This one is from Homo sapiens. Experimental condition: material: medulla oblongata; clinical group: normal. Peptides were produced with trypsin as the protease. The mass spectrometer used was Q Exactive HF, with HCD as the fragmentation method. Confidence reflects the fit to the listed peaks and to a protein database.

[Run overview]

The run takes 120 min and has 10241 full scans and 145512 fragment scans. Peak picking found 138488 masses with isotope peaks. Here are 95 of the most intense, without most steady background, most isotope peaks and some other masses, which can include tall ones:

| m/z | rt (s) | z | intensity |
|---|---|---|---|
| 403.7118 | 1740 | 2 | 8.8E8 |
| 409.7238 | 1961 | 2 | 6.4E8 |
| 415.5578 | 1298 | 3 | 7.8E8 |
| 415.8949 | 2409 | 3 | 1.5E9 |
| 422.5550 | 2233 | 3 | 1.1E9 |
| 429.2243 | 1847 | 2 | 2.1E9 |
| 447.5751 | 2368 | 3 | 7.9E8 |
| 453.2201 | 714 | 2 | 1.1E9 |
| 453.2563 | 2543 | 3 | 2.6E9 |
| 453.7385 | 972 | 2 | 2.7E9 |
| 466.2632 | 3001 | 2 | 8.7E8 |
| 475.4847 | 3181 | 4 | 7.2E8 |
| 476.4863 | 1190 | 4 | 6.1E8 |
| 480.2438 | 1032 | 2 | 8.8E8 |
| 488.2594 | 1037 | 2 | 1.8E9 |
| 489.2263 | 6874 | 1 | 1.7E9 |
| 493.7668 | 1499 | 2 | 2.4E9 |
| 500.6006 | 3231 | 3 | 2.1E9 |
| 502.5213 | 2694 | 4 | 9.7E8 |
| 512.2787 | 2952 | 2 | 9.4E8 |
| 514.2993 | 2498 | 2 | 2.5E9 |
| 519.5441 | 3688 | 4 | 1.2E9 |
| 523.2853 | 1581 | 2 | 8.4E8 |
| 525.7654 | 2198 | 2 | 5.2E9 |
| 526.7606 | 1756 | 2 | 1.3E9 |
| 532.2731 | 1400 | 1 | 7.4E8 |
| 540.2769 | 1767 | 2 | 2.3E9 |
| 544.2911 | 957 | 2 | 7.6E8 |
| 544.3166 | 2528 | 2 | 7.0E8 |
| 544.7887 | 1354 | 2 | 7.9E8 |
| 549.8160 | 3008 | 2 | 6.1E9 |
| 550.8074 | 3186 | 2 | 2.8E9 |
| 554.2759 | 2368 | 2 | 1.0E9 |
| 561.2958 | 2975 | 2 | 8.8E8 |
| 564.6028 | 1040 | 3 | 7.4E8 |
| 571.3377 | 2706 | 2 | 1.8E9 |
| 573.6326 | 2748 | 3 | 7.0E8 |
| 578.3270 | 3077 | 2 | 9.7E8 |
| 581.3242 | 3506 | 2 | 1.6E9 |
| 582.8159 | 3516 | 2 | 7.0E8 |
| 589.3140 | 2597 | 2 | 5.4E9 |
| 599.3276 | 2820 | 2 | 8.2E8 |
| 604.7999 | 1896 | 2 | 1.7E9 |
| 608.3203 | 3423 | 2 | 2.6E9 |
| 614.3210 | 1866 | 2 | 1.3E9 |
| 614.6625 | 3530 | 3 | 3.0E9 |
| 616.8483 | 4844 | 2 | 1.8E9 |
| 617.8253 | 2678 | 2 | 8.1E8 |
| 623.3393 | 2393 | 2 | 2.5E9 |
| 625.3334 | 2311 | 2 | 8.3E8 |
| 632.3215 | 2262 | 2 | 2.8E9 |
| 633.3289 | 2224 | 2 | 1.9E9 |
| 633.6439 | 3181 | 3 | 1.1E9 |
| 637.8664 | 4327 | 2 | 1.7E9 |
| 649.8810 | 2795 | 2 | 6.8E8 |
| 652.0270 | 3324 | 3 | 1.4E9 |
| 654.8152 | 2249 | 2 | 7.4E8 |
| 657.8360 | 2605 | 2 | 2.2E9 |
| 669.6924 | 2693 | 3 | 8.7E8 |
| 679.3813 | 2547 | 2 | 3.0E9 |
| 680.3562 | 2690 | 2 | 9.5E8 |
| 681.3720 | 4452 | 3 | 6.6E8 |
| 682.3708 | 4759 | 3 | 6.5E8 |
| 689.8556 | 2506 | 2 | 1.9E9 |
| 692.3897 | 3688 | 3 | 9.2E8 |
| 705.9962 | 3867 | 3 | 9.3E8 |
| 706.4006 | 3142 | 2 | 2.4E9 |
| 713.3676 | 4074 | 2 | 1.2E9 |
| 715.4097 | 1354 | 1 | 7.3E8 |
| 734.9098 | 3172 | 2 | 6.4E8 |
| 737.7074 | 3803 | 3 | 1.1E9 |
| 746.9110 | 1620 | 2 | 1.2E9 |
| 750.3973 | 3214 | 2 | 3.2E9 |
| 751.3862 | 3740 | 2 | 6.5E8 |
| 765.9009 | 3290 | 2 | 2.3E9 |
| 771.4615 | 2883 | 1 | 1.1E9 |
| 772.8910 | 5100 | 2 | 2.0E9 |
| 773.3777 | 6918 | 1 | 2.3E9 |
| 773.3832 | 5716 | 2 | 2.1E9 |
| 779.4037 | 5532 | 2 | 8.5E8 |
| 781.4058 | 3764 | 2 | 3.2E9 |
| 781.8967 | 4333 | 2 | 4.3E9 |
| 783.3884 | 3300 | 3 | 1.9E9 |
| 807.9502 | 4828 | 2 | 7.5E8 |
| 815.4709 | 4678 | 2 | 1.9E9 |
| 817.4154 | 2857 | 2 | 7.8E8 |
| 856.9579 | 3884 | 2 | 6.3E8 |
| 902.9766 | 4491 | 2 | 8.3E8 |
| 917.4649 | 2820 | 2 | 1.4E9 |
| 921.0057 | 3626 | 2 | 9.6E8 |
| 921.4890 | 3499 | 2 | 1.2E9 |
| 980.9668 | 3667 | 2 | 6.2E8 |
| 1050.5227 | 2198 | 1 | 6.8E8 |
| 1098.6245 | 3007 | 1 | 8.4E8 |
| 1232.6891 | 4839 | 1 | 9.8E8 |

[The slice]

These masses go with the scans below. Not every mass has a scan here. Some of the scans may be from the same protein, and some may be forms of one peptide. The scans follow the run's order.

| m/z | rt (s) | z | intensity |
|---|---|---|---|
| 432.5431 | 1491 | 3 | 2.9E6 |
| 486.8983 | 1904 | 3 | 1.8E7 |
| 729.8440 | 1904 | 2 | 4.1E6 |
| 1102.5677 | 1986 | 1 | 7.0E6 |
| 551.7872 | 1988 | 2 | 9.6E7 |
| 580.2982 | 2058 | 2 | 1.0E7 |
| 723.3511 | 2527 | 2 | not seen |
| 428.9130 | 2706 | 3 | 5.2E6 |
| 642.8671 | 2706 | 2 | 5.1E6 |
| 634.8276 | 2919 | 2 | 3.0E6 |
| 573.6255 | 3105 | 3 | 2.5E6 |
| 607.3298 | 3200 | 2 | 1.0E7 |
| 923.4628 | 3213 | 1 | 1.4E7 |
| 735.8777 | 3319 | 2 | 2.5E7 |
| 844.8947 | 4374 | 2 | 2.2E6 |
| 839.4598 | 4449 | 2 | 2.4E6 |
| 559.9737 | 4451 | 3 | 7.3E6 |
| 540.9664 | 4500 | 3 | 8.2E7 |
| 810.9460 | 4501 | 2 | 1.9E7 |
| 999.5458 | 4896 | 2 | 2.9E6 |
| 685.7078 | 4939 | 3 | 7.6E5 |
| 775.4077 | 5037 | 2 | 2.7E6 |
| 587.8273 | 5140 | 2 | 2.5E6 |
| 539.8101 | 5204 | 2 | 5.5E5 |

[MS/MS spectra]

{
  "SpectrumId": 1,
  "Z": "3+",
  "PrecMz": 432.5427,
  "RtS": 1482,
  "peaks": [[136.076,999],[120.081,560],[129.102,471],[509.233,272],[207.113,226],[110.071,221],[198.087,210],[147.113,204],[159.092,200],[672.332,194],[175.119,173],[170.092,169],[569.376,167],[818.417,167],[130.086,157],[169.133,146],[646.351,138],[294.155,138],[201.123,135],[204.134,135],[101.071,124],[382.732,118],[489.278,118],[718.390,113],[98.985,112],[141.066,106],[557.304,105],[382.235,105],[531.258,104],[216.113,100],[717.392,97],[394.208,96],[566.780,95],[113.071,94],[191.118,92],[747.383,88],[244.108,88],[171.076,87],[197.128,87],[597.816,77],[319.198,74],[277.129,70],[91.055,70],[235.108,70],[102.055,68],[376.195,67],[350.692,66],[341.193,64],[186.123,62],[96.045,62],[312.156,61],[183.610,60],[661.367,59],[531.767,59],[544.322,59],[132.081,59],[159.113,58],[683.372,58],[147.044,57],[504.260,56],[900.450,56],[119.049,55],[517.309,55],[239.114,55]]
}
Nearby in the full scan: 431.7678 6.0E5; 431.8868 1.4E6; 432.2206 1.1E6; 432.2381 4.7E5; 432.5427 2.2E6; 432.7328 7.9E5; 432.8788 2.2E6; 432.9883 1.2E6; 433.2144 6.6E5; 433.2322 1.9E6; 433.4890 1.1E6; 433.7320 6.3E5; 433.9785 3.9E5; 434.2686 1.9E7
Interpreted peaks: 147.11 -> y1 +K, 204.13 -> y2 +G, 341.19 -> y3 +H, 504.26 -> y4 +Y, 747.38 -> y6 +DK, 818.42 -> y7 +A, 531.26 -> y9 2+ +GW, 566.78 -> y10 2+ +A, 235.11 -> b2 +YA, 129.10 -> y1-H2O, 130.09 -> y1-NH3, 186.12 -> y2-H2O, 207.11 -> a2, 110.07 -> H immonium, 136.08 -> Y immonium, 159.09 -> W immonium
Assignment: YAGWADKYHGK
Confidence: firm, 99%

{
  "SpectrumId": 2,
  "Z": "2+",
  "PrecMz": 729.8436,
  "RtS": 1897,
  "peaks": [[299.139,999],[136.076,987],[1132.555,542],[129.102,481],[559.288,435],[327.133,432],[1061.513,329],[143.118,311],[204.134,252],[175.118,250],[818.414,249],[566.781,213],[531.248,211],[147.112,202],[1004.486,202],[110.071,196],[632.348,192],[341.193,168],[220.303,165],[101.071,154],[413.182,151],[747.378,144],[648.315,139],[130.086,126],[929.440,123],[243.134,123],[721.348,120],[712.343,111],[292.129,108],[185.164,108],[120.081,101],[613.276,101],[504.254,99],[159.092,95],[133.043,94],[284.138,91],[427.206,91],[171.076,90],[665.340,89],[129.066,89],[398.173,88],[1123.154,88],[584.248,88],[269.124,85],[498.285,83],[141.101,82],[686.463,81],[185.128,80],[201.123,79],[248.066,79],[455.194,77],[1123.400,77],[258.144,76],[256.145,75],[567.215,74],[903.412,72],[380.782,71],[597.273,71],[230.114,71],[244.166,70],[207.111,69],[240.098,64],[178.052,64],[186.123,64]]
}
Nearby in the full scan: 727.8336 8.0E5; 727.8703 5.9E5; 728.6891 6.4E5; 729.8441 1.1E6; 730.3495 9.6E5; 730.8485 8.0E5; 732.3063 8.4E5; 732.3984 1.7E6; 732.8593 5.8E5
Relative to scan 1, the neutral mass is about 163.07 Da heavier. Recurring here: that scan's y1, y2, y3, y4, y6, y7 and y10 2+. Shifted by that mass: that scan's b2 to 398.17 (b3 here).
Interpreted peaks: 147.11 -> y1 +K, 204.13 -> y2 +G, 341.19 -> y3 +H, 504.25 -> y4 +Y, 632.35 -> y5 +K, 747.38 -> y6 +D, 818.41 -> y7 +A, 1004.49 -> y8 +W, 1061.51 -> y9 +G, 1132.56 -> y10 +A, 566.78 -> y10 2+, 648.32 -> y11 2+ +Y, 327.13 -> b2 +YY, 398.17 -> b3 +A, 455.19 -> b4 +G, 129.10 -> y1-H2O, 130.09 -> y1-NH3, 186.12 -> y2-H2O, 299.14 -> a2, 101.07 -> internal AG-CO, 129.07 -> internal AG, 292.13 -> internal YAG, 110.07 -> H immonium, 136.08 -> Y immonium, 159.09 -> W immonium
Assignment: YYAGWADKYHGK
Confidence: firm, 99%

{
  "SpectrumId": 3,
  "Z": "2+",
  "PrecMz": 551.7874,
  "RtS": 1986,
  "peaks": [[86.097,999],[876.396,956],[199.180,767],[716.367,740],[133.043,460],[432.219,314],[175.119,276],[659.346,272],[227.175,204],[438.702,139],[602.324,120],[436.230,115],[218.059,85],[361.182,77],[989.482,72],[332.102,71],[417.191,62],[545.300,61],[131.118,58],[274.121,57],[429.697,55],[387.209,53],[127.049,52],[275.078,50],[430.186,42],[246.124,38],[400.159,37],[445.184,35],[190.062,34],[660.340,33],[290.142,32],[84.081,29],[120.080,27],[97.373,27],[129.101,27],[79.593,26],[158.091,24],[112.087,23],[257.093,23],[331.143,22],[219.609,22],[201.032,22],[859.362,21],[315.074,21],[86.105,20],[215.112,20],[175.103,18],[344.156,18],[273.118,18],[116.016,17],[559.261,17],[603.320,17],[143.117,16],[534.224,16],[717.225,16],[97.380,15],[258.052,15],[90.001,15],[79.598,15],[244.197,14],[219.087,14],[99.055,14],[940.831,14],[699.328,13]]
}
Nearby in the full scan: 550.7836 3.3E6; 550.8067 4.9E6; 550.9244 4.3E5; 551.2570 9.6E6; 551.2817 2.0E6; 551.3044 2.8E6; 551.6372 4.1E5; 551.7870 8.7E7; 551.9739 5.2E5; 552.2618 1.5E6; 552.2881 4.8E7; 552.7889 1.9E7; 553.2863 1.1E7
Interpreted peaks: 175.12 -> y1 +R, 290.14 -> y2 +D, 361.18 -> y3 +A, 432.22 -> y4 +A, 545.30 -> y5 +I, 602.32 -> y6 +G, 659.35 -> y7 +G, 716.37 -> y8 +G, 876.40 -> y9 +C(+57.02), 438.70 -> y9 2+, 989.48 -> y10 +L, 227.18 -> b2 +LL, 387.21 -> b3 +C(+57.02), 158.09 -> y1-NH3, 273.12 -> y2-NH3, 344.16 -> y3-NH3, 429.70 -> y9-H2O 2+, 430.19 -> y9-NH3 2+, 199.18 -> a2, 190.06 -> internal C(+57.02)G-CO, 218.06 -> internal C(+57.02)G, 246.12 -> internal LC(+57.02)-CO, 274.12 -> internal LC(+57.02), 331.14 -> internal LC(+57.02)G, 332.10 -> internal C(+57.02)GGG, 86.10 -> L/I immonium, 112.09 -> R-NH3 immonium, 133.04 -> C(cam) immonium
Assignment: LLC(+57.02)GGGIAADR
Confidence: firm, 99%

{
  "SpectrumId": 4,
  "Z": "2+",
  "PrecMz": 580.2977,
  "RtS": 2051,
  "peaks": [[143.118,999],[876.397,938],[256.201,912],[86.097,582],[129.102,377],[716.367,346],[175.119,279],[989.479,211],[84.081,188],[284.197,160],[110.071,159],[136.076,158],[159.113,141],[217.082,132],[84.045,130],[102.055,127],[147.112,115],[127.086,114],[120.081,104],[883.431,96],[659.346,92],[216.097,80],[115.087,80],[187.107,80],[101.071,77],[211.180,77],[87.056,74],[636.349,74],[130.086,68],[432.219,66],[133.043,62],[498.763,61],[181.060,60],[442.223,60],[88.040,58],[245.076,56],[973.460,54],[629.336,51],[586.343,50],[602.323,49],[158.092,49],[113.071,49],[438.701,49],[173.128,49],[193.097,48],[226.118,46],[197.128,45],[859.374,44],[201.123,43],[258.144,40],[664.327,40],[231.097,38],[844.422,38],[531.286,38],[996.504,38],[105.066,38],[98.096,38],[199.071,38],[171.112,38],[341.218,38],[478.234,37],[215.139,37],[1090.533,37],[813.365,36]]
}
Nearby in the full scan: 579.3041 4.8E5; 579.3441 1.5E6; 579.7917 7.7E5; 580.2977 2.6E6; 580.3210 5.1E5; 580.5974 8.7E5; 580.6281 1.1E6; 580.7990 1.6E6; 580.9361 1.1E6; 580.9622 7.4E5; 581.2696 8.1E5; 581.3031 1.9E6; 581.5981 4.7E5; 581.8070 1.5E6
Compared with scan 3, this peptide measures about 57.02 Da heavier. Recurring here: scan 3's y1, y4, y6, y7, y8, y9, y9 2+ and y10. Moved by the same mass: scan 3's b2 to 284.20.
Interpreted peaks: 175.12 -> y1 +R, 432.22 -> y4 +AAD, 602.32 -> y6 +GI, 659.35 -> y7 +G, 716.37 -> y8 +G, 876.40 -> y9 +C(+57.02), 438.70 -> y9 2+, 989.48 -> y10 +L, 171.11 -> b1 +(+57.02)-L, 284.20 -> b2 +L, 158.09 -> y1-NH3, 859.37 -> y9-NH3, 143.12 -> a1, 256.20 -> a2, 86.10 -> L/I immonium, 88.04 -> D immonium, 133.04 -> C(cam) immonium
Assignment: (+57.02)-LLC(+57.02)GGGIAADR
Confidence: fair, 80%

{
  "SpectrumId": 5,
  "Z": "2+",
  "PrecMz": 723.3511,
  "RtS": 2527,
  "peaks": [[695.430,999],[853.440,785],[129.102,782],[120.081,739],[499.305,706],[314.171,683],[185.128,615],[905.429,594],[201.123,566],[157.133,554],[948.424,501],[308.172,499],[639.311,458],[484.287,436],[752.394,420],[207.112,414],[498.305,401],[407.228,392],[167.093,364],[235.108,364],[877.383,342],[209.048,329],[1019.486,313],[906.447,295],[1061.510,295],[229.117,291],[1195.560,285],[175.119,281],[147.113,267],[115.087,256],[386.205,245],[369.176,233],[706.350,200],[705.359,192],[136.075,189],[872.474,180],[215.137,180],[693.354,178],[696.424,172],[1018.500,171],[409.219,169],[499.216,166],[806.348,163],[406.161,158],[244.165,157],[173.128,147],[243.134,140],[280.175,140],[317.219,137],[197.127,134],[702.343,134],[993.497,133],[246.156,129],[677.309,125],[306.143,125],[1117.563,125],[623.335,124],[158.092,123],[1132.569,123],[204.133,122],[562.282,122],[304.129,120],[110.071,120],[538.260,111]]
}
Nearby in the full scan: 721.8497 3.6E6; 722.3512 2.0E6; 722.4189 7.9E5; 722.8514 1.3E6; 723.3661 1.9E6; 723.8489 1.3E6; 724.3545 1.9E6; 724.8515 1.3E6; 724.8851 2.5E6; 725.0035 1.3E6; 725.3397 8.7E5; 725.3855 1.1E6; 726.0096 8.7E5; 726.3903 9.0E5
Interpreted peaks: 175.12 -> y1 +R, 246.16 -> y2 +A, 409.22 -> y3 +Y, 538.26 -> y4 +E, 639.31 -> y5 +T, 752.39 -> y6 +I, 853.44 -> y7 +T, 235.11 -> b2 +FS, 158.09 -> y1-NH3, 304.13 -> b3-H2O, 1019.49 -> b9-H2O, 207.11 -> a2, 120.08 -> F immonium, 136.08 -> Y immonium
Assignment: FSSDRTITEYAR
Confidence: firm, 99%

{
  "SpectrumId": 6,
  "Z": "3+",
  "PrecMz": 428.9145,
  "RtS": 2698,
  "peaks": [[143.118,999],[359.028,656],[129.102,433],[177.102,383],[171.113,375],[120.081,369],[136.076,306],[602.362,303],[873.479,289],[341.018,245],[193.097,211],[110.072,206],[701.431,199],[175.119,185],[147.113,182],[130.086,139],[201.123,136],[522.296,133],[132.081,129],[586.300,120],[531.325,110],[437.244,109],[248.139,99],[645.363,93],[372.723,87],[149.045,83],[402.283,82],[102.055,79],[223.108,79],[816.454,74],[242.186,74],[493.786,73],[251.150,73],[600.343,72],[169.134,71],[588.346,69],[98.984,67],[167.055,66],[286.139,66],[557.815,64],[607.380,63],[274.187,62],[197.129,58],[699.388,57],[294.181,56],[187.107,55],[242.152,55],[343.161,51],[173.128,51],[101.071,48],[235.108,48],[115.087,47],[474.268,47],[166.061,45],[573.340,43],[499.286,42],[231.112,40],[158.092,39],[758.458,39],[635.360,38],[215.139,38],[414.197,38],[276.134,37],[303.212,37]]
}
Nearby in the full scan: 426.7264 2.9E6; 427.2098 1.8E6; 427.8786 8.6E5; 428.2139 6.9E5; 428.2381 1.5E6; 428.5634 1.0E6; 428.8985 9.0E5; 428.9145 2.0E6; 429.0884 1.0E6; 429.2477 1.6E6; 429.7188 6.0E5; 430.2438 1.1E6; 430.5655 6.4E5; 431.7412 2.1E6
Interpreted peaks: 147.11 -> y1 +K, 303.21 -> y2 +R, 402.28 -> y3 +V, 531.33 -> y4 +E, 602.36 -> y5 +A, 701.43 -> y6 +V, 816.45 -> y7 +D, 873.48 -> y8 +G, 437.24 -> y8 2+, 493.79 -> y9 2+ +L, 522.30 -> y10 2+ +G, 557.82 -> y11 2+ +A, 171.11 -> b2 +GL, 242.15 -> b3 +A, 129.10 -> y1-H2O, 130.09 -> y1-NH3, 143.12 -> a2, 286.14 -> internal LGD, 343.16 -> internal GLGD, 102.06 -> E immonium
Assignment: GLAGLGDVAEVRK
Confidence: firm, 99%

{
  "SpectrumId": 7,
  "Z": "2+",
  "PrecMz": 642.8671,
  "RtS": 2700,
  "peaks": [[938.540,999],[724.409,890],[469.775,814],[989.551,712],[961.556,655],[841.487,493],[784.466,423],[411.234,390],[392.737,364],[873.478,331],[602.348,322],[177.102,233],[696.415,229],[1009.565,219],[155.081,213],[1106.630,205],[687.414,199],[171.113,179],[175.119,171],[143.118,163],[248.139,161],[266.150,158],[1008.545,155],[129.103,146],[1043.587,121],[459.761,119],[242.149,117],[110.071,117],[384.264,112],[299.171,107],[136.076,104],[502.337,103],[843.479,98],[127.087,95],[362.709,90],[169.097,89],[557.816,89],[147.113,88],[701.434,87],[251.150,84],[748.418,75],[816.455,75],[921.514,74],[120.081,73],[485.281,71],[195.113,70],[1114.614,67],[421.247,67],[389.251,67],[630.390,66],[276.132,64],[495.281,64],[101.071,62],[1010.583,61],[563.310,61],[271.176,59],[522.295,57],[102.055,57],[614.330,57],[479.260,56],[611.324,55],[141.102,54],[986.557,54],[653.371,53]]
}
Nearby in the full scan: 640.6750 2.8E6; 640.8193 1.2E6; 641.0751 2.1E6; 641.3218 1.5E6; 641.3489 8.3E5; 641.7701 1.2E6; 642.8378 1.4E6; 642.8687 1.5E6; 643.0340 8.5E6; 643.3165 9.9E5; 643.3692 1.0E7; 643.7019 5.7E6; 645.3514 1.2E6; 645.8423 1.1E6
The same neutral mass as scan 6, in a different charge state and at about the same time. The peaks in common include that scan's b2, b3, y1, y6, y7, y8, y10 2+ and y11 2+.
Interpreted peaks: 147.11 -> y1 +K, 701.43 -> y6, 816.46 -> y7 +D, 873.48 -> y8 +G, 986.56 -> y9 +L, 1043.59 -> y10 +G, 522.30 -> y10 2+, 1114.61 -> y11 +A, 557.82 -> y11 2+, 171.11 -> b2 +GL, 242.15 -> b3 +A, 299.17 -> b4 +G, 129.10 -> y1-H2O, 143.12 -> a2, 271.18 -> a4, 102.06 -> E immonium
Assignment: GLAGLGDVAEVRK
Confidence: good, 90%
Apparently also in the isolation window: LQSRPAAPPAPGPGQLTLR/3 at m/z 643.03, with 175.12 -> y1, 389.25 -> y3, 485.28 -> b4, 502.34 -> y4, 630.39 -> y5, 653.37 -> b6, 687.41 -> y6, 724.41 -> b7, 784.47 -> y7, 841.49 -> y8, 938.54 -> y9, 989.55 -> b10, 1106.63 -> y11

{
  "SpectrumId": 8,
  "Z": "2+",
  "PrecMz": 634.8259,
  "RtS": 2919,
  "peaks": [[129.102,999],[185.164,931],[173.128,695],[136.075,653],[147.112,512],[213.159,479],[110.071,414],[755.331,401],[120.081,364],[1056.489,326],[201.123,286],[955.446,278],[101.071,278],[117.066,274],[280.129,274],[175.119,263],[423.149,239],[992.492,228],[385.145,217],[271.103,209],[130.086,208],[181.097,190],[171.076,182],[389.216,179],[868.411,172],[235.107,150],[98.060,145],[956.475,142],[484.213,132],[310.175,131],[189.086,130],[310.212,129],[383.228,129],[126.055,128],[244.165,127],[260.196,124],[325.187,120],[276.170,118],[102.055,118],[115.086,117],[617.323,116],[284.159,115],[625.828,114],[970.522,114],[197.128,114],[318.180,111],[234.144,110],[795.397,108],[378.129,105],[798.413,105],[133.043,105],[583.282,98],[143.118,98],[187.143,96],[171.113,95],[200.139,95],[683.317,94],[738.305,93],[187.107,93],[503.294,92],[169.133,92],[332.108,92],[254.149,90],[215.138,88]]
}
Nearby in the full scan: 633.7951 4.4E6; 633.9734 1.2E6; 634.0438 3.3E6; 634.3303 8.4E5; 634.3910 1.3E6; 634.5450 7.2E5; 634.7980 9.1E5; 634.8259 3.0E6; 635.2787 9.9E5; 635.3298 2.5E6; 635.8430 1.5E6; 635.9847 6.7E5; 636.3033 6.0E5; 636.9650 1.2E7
Interpreted peaks: 271.10 -> y2 +HD, 385.15 -> y3 +N, 484.21 -> y4 +V, 583.28 -> y5 +V, 755.33 -> y7 +GD, 868.41 -> y8 +I, 955.45 -> y9 +S, 1056.49 -> y10 +T, 213.16 -> b2 +LV, 738.31 -> y7-NH3, 383.23 -> b4-H2O, 185.16 -> a2, 625.83 -> parent-H2O 2+, 110.07 -> H immonium
Assignment: LVTSIGDVVNHD
Confidence: firm, 99%

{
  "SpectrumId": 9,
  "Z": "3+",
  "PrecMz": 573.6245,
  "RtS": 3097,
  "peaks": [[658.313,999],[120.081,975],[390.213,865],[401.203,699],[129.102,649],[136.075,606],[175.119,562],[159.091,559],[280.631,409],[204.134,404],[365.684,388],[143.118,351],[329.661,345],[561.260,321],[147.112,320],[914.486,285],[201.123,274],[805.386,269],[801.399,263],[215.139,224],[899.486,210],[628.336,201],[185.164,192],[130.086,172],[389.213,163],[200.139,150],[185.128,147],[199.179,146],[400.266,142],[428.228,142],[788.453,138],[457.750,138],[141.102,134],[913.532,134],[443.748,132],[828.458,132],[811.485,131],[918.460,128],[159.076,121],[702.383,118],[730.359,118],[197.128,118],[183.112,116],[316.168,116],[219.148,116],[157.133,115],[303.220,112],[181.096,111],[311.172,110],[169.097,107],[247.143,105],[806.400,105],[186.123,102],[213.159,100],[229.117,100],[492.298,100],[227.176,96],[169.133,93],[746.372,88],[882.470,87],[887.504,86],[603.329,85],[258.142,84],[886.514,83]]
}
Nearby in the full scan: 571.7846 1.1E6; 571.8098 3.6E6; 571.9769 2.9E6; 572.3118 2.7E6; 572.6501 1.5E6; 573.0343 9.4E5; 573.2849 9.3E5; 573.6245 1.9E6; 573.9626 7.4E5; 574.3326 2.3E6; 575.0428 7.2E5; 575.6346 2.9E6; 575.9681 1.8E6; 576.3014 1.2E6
Interpreted peaks: 175.12 -> y1 +R, 389.21 -> y3 +VD, 561.26 -> y5 +GD, 658.31 -> y6 +P, 329.66 -> y6 2+, 805.39 -> y7 +F, 918.46 -> y8 +L, 280.63 -> b4 2+, 730.36 -> b6 +VA, 365.68 -> b6 2+, 801.40 -> b7 +A, 401.20 -> b7 2+, 914.49 -> b8 +L, 457.75 -> b8 2+, 120.08 -> F immonium
Assignment: HLDH(+57.02)VAALFPGDVDR
Confidence: speculative, 30%
Not ruled out: H(+57.02)LDHVAALFPGDVDR (speculative, 30%); (+57.02)-HLDHVAALFPGDVDR (speculative, 5%)
Positional isomers that this scan does not fully resolve.

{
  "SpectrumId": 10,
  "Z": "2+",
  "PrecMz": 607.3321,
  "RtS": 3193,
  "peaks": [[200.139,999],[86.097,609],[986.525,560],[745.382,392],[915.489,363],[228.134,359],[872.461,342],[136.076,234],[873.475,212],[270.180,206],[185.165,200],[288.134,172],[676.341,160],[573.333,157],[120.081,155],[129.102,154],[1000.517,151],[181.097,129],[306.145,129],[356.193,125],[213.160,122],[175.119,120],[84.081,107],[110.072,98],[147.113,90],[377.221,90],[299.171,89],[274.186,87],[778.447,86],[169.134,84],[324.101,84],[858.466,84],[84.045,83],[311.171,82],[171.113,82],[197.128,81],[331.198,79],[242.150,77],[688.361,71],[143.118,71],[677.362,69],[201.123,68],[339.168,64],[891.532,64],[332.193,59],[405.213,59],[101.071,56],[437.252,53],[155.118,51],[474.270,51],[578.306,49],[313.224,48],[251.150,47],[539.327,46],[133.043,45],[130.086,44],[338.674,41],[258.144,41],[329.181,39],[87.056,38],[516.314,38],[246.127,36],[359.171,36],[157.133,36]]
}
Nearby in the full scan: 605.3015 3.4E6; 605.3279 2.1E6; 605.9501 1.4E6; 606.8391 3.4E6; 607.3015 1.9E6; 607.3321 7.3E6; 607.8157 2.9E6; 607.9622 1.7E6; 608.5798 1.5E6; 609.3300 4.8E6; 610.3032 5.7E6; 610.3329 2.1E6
Interpreted peaks: 175.12 -> y1 +R, 274.19 -> y2 +V, 474.27 -> y4 +AE, 573.33 -> y5 +V, 688.36 -> y6 +D, 745.38 -> y7 +G, 858.47 -> y8 +L, 915.49 -> y9 +G, 986.53 -> y10 +A, 228.13 -> b2 +(+57.02)-GL, 299.17 -> b3 +A, 356.19 -> b4 +G, 87.06 -> a1, 200.14 -> a2, 143.12 -> internal GL-CO, 171.11 -> internal GL, 242.15 -> internal LAG, 84.05 -> E-H2O immonium, 86.10 -> L/I immonium
Assignment: (+57.02)-GLAGLGDVAEVR
Confidence: fair, 65%

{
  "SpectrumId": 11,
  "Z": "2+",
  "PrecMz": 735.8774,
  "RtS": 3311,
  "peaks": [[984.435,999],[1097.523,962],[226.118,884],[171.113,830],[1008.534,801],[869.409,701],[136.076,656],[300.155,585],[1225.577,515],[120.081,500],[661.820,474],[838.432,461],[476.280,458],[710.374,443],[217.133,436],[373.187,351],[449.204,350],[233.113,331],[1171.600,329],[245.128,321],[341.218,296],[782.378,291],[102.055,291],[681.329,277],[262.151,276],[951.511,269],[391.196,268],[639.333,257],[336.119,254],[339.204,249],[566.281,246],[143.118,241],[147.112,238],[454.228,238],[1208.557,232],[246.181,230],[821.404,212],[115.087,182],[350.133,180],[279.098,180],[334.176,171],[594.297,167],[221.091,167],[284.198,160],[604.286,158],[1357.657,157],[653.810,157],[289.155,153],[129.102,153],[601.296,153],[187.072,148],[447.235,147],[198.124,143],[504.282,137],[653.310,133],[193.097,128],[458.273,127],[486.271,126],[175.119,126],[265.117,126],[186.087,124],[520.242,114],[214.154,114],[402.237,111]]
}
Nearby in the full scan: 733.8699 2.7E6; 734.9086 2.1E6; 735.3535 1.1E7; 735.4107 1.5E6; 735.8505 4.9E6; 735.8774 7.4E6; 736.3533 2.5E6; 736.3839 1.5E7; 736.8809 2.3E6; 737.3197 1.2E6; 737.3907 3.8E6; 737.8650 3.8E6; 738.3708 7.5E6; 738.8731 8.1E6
Interpreted peaks: 147.11 -> y1 +K, 246.18 -> y2 +V, 476.28 -> y4 +TE, 639.33 -> y5 +Y, 710.37 -> y6 +A, 838.43 -> y7 +Q, 951.51 -> y8 +L, 1008.53 -> y9 +G, 1171.60 -> y10 +Y, 1357.66 -> y12 +GE, 171.11 -> b2 +LG, 300.16 -> b3 +E, 520.24 -> b5 +YG, 1225.58 -> b11, 129.10 -> y1-H2O, 821.40 -> y7-NH3, 1208.56 -> b11-NH3, 143.12 -> a2, 334.18 -> internal YGL, 350.13 -> internal GEY, 102.06 -> E immonium, 136.08 -> Y immonium
Assignment: LGEYGLQAYTEVK
Confidence: firm, 99%

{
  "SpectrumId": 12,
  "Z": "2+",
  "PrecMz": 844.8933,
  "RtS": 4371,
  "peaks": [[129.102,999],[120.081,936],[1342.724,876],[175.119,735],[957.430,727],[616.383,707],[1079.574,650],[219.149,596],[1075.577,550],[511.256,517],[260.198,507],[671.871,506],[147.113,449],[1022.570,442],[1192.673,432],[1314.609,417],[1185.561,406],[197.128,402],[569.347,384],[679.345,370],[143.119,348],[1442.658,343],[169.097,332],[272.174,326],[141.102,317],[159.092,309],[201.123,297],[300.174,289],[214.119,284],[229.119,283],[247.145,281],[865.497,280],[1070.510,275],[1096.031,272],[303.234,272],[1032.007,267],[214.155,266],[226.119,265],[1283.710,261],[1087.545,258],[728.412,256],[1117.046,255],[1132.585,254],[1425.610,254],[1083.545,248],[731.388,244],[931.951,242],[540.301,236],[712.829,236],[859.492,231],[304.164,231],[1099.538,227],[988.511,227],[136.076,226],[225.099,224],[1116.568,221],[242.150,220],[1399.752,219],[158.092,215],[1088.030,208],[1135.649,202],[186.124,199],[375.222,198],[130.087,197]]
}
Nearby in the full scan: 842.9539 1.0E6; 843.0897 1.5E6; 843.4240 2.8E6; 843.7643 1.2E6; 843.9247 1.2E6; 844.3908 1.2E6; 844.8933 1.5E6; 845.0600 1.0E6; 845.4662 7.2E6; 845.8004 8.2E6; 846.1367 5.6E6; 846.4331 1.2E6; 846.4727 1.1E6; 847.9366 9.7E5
Interpreted peaks: 175.12 -> y1 +R, 304.16 -> y2 +E, 679.35 -> y5 +EFV, 957.43 -> y7 +YD, 1070.51 -> y8 +I, 1185.56 -> y9 +D, 1314.61 -> y10 +E, 1442.66 -> y11 +Q, 247.15 -> b2 +FV, 158.09 -> y1-NH3, 1425.61 -> y11-NH3, 712.83 -> y11-H2O 2+, 219.15 -> a2, 120.08 -> F immonium, 136.08 -> Y immonium
Assignment: FVQEDIYDEFVER
Confidence: firm, 99%

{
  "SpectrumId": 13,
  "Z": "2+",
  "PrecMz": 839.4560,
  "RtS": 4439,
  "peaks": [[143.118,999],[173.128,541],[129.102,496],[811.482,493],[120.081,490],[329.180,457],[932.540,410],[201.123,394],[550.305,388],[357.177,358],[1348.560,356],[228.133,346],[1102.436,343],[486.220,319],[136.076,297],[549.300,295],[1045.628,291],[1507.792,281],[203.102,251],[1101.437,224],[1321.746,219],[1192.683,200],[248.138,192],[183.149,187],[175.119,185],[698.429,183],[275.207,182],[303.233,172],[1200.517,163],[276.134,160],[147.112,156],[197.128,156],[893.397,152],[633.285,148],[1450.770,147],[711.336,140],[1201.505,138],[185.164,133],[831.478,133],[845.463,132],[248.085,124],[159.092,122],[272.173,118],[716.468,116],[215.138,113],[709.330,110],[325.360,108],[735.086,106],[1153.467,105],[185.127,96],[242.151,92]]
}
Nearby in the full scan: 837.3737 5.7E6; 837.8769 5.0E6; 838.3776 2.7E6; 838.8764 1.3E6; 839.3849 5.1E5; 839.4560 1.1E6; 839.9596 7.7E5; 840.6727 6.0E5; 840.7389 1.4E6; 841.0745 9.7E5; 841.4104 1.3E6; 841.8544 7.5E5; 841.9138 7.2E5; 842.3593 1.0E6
Interpreted peaks: 147.11 -> y1 +K, 275.21 -> y2 +K, 716.47 -> y6, 831.48 -> y7 +D, 932.54 -> y8 +T, 1045.63 -> y9 +L, 1192.68 -> y10 +F, 1321.75 -> y11 +E, 1450.77 -> y12 +E, 1507.79 -> y13 +G, 228.13 -> b2 +(+57.02)-IG, 357.18 -> b3 +E, 486.22 -> b4 +E, 633.29 -> b5 +F, 129.10 -> y1-H2O, 143.12 -> a1, 329.18 -> a3, 173.13 -> internal LS-CO, 197.13 -> internal LT-H2O, 201.12 -> internal LS, 215.14 -> internal LT, 242.15 -> internal QL, 120.08 -> F immonium
Assignment: (+57.02)-IGEEFLTDLSQLKK
Confidence: good, 85%

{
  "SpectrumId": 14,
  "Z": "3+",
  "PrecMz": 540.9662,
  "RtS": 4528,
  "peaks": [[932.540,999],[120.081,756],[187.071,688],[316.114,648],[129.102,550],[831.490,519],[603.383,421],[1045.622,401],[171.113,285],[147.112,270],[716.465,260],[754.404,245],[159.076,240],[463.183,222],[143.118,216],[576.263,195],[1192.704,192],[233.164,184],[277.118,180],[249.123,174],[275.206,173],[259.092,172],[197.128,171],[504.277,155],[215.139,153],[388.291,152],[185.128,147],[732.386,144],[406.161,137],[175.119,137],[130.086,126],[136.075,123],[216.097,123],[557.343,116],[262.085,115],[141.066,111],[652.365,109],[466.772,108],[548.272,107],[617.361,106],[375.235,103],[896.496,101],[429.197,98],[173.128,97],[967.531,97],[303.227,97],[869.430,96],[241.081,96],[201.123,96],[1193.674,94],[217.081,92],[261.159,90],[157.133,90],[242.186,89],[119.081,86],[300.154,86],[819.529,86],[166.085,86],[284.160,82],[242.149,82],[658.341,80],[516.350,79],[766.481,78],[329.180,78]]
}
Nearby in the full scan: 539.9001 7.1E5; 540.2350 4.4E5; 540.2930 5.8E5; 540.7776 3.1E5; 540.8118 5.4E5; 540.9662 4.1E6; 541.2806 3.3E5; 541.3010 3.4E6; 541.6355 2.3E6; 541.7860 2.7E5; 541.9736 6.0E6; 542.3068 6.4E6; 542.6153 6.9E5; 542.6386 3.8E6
Relative to scan 13, this peptide measures about 57.02 Da lighter. The peaks in common include scan 13's y1, y2, y6, y7, y8, y9 and y10. Moved by the same mass: scan 13's b2 to 171.11, b3 to 300.15, b4 to 429.20, b5 to 576.26.
Interpreted peaks: 147.11 -> y1 +K, 275.21 -> y2 +K, 388.29 -> y3 +L, 516.35 -> y4 +Q, 603.38 -> y5 +S, 716.47 -> y6 +L, 831.49 -> y7 +D, 932.54 -> y8 +T, 466.77 -> y8 2+, 1045.62 -> y9 +L, 1192.70 -> y10 +F, 754.40 -> y13 2+ +GEE, 171.11 -> b2 +IG, 300.15 -> b3 +E, 429.20 -> b4 +E, 576.26 -> b5 +F, 129.10 -> y1-H2O, 130.09 -> y1-NH3, 652.37 -> y11-H2O 2+, 143.12 -> a2, 548.27 -> a5, 159.08 -> internal GE-CO, 173.13 -> internal LS-CO, 187.07 -> internal GE, 197.13 -> internal LT-H2O, 201.12 -> internal LS, 215.14 -> internal LT, 216.10 -> internal SQ, 217.08 -> internal TD, 233.16 -> internal FL-CO, 241.08 -> internal EE-H2O, 242.15 -> internal QL, 242.19 -> internal LK, 249.12 -> internal EF-CO, 259.09 -> internal EE, 261.16 -> internal FL, 277.12 -> internal EF, 316.11 -> internal GEE, 329.18 -> internal LSQ, 406.16 -> internal EEF, 463.18 -> internal GEEF, 120.08 -> F immonium
Assignment: IGEEFLTDLSQLKK
Confidence: firm, 99%

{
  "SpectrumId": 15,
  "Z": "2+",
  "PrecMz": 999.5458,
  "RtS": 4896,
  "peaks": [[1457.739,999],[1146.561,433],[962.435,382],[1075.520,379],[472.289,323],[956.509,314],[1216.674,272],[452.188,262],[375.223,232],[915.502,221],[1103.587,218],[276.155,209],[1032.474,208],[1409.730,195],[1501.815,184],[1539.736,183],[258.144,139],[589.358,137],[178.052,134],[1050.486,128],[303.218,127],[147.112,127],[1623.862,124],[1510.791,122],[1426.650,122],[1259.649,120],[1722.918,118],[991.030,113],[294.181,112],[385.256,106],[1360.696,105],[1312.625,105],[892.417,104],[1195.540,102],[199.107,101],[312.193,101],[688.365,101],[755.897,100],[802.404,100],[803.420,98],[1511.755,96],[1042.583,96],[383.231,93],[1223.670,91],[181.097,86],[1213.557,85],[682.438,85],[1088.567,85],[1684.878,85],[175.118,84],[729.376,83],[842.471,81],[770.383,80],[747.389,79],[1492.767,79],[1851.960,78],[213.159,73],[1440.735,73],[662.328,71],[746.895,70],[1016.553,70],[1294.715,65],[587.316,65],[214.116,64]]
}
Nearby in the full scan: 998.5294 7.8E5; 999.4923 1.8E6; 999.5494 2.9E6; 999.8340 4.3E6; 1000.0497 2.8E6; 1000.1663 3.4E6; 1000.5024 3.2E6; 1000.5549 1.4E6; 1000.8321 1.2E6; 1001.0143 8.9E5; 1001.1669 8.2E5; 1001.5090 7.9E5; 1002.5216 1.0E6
Interpreted peaks: 147.11 -> y1 +K, 276.16 -> y2 +E, 375.22 -> y3 +V, 589.36 -> y5 +TI, 1042.58 -> y10, 682.44 -> b5, 842.47 -> b6 +C(+57.02), 956.51 -> b7 +N, 1223.67 -> b10 +PGL, 1294.72 -> b11 +A, 1409.73 -> b12 +D, 1510.79 -> b13 +T, 755.90 -> b13 2+, 1623.86 -> b14 +I, 1722.92 -> b15 +V, 1851.96 -> b16 +E, 258.14 -> y2-H2O, 1492.77 -> b13-H2O, 746.90 -> b13-H2O 2+, 747.39 -> b13-NH3 2+, 803.42 -> b14-H2O 2+, 991.03 -> parent-NH3 2+
Assignment: RWLLLC(+57.02)NPGLADTIVEK
Confidence: firm, 99%
Apparently also in the isolation window: ADHQPLTEASYVNLPTIALC(+57.02)NTDSPLR/3 at m/z 999.50, with 175.12 -> y1, 385.26 -> y3, 452.19 -> b4, 472.29 -> y4, 587.32 -> y5, 662.33 -> b6, 688.37 -> y6, 802.40 -> y7, 892.42 -> b8, 962.44 -> y8, 1050.49 -> b10, 1075.52 -> y9, 1146.56 -> y10, 1426.65 -> b13, 1457.74 -> y13, 1539.74 -> b14

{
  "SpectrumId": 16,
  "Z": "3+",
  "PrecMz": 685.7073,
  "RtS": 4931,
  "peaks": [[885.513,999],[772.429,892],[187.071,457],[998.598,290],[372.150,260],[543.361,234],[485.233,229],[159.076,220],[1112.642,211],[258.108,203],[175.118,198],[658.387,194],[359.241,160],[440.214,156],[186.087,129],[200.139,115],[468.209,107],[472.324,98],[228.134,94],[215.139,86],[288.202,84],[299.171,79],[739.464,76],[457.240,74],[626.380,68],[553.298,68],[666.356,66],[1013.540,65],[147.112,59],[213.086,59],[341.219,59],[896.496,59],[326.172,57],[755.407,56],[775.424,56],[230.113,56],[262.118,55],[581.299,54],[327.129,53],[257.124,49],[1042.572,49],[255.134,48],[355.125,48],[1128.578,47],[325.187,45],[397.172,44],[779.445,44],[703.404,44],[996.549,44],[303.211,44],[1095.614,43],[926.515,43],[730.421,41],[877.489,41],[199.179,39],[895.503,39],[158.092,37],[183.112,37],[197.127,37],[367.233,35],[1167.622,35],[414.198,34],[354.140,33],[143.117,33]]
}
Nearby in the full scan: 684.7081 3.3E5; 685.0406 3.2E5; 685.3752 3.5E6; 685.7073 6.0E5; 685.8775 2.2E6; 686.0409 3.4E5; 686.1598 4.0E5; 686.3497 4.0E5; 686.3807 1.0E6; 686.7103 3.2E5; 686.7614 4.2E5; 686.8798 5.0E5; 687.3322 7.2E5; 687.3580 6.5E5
Interpreted peaks: 147.11 -> y1 +K, 775.42 -> y7, 1042.57 -> y10 +PGL, 626.38 -> b4, 739.46 -> b5 +L, 1013.54 -> b7 +C(+57.02)N, 1167.62 -> b9 +PG
Assignment: (+57.02)-RWLLLC(+57.02)NPGLADTIVEK
Confidence: speculative, 30%

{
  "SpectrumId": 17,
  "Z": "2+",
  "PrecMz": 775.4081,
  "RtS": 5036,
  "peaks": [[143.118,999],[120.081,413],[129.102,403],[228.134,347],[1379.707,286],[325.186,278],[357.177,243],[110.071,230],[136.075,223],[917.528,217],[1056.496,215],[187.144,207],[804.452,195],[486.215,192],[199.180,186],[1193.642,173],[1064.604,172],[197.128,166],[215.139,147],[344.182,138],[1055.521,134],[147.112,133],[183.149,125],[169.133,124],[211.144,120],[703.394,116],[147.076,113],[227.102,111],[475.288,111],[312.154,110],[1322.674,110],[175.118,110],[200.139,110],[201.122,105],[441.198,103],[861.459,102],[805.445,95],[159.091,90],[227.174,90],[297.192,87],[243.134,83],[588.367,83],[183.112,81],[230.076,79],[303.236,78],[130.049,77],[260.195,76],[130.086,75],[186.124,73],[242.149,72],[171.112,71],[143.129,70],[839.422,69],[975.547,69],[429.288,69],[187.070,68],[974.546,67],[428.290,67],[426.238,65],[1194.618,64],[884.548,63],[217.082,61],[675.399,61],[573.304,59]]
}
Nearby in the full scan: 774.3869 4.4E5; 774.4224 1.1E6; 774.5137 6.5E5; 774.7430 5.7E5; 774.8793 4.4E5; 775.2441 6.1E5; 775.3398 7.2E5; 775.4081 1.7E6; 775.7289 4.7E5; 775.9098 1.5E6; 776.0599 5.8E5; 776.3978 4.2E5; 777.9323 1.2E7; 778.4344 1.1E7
Against scan 13, this peptide measures about 128.10 Da lighter. Shared peaks include scan 13's b2, b3, b4 and y1. Moved by the same mass: that scan's y6 to 588.37 (y5 here), y7 to 703.39 (y6 here), y8 to 804.45 (y7 here), y9 to 917.53 (y8 here), y10 to 1064.60 (y9 here).
Interpreted peaks: 147.11 -> y1 +K, 260.20 -> y2 +L, 475.29 -> y4 +SQ, 588.37 -> y5 +L, 703.39 -> y6 +D, 804.45 -> y7 +T, 917.53 -> y8 +L, 1064.60 -> y9 +F, 1193.64 -> y10 +E, 1322.67 -> y11 +E, 1379.71 -> y12 +G, 171.11 -> b1 +(+57.02)-I, 228.13 -> b2 +G, 357.18 -> b3 +E, 486.22 -> b4 +E, 129.10 -> y1-H2O, 130.09 -> y1-NH3, 143.12 -> a1, 200.14 -> a2, 183.11 -> internal LS-H2O, 187.07 -> internal GE, 187.14 -> internal LT-CO, 197.13 -> internal LT-H2O, 201.12 -> internal LS, 215.14 -> internal LT, 217.08 -> internal TD, 242.15 -> internal QL, 120.08 -> F immonium
Assignment: (+57.02)-IGEEFLTDLSQLK
Confidence: good, 85%

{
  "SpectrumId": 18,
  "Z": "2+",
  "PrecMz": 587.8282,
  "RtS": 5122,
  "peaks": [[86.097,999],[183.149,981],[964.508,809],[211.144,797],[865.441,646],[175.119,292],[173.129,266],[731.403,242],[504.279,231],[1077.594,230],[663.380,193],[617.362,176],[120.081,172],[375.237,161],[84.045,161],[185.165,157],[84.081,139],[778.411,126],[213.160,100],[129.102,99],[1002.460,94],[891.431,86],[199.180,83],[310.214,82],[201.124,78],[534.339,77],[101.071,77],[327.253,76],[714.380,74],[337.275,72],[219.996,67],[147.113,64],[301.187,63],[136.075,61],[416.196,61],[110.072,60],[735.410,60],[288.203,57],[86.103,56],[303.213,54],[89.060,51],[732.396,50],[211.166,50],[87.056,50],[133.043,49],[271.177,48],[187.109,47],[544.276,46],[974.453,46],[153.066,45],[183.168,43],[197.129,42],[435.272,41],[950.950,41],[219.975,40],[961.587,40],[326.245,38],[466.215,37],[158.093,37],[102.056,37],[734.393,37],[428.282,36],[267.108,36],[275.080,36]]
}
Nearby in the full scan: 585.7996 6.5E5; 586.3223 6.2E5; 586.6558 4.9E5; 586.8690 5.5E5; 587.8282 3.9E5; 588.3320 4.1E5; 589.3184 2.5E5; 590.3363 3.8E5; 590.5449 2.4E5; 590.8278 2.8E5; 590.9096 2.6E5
Interpreted peaks: 175.12 -> y1 +R, 288.20 -> y2 +I, 435.27 -> y3 +F, 534.34 -> y4 +V, 663.38 -> y5 +E, 778.41 -> y6 +D, 865.44 -> y7 +S, 964.51 -> y8 +V, 1077.59 -> y9 +L, 211.14 -> b2 +PL, 310.21 -> b3 +V, 158.09 -> y1-NH3, 271.18 -> y2-NH3, 183.15 -> a2, 185.17 -> internal LV-CO, 187.11 -> internal VS, 213.16 -> internal LV, 84.05 -> E-H2O immonium, 86.10 -> L/I immonium, 102.06 -> E immonium, 120.08 -> F immonium
Assignment: PLVSDEVFIR
Confidence: firm, 99%

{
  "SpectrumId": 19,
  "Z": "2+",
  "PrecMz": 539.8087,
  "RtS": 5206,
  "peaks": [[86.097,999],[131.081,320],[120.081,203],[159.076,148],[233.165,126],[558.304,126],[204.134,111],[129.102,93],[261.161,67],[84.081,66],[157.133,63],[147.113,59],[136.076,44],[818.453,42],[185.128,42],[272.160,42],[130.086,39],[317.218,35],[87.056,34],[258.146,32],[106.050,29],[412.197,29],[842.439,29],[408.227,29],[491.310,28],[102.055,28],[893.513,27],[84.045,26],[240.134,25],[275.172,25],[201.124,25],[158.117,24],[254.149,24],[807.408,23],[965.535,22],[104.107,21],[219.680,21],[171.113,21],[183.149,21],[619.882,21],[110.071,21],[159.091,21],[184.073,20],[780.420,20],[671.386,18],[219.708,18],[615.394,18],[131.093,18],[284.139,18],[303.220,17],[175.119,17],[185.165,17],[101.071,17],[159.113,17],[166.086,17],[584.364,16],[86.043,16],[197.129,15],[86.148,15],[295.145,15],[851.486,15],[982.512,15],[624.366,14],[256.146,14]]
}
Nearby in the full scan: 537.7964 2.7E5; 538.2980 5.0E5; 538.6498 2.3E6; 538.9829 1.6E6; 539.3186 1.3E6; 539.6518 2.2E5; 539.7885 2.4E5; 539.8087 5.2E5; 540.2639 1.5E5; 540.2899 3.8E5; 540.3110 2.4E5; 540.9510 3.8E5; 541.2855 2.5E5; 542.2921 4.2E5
Interpreted peaks: 147.11 -> y1 +K, 275.17 -> y2 +Q, 558.30 -> y4 +PW, 671.39 -> y5 +L, 818.45 -> y6 +F, 965.54 -> y7 +F, 261.16 -> b2 +IF, 408.23 -> b3 +F, 129.10 -> y1-H2O, 130.09 -> y1-NH3, 258.15 -> y2-NH3, 233.17 -> a2, 256.15 -> internal PW-CO, 284.14 -> internal PW, 295.15 -> internal FF, 412.20 -> internal PWQ, 84.05 -> Q-NH3 immonium, 84.08 -> K-NH3 immonium, 86.10 -> L/I immonium, 101.07 -> Q immonium, 120.08 -> F immonium, 159.09 -> W immonium
Assignment: IFFLPWQK
Confidence: firm, 99%

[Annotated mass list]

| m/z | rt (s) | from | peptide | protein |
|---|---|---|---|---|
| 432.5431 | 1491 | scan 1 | YAGWADKYHGK | ALDH2 |
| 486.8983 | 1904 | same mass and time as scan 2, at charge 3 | YYAGWADKYHGK | ALDH2 |
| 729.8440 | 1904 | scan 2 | YYAGWADKYHGK | ALDH2 |
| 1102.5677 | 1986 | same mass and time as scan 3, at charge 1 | LLC(+57.02)GGGIAADR | ALDH2 |
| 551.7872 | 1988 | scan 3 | LLC(+57.02)GGGIAADR | ALDH2 |
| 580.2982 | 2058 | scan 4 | (+57.02)-LLC(+57.02)GGGIAADR (uncertain) | ALDH2, if the peptide is right |
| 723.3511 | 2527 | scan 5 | FSSDRTITEYAR | PYGB |
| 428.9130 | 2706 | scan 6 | GLAGLGDVAEVRK | PYGB |
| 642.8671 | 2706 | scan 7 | GLAGLGDVAEVRK | PYGB |
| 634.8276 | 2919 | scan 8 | LVTSIGDVVNHD | PYGB |
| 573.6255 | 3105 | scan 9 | HLDH(+57.02)VAALFPGDVDR (only a guess) | PYGB, if the peptide is right |
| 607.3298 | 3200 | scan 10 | (+57.02)-GLAGLGDVAEVR (uncertain) | PYGB, if the peptide is right |
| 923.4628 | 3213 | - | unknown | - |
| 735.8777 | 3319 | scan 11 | LGEYGLQAYTEVK | ALDH2 |
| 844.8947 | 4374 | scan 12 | FVQEDIYDEFVER | ALDH2 |
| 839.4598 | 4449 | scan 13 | (+57.02)-IGEEFLTDLSQLKK | PYGB |
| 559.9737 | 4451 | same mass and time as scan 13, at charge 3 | (+57.02)-IGEEFLTDLSQLKK | PYGB |
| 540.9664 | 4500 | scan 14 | IGEEFLTDLSQLKK | PYGB |
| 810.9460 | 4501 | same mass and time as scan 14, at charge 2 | IGEEFLTDLSQLKK | PYGB |
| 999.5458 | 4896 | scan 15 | RWLLLC(+57.02)NPGLADTIVEK | PYGB |
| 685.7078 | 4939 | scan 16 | (+57.02)-RWLLLC(+57.02)NPGLADTIVEK (only a guess) | PYGB, if the peptide is right |
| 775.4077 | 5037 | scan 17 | (+57.02)-IGEEFLTDLSQLK | PYGB |
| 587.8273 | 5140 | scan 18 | PLVSDEVFIR | PYGB |
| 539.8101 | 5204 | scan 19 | IFFLPWQK | GPD2 |

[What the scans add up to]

- Scans 1, 2, 3, 11 and 12: 5 peptides of Aldehyde dehydrogenase, mitochondrial (ALDH2, P05091). These scans cover residues 148-159, 326-338, 384-394 and 494-506 of its 517 residues. Scan 4 may belong here too.
- Scans 5, 6, 7, 8, 13, 14, 15, 17 and 18: 7 peptides of Glycogen phosphorylase, brain form (PYGB, P11216). These scans cover residues 18-30, 491-521, 524-533, 623-634 and 812-823 of its 843 residues. Scans 9, 10 and 16 may belong here too.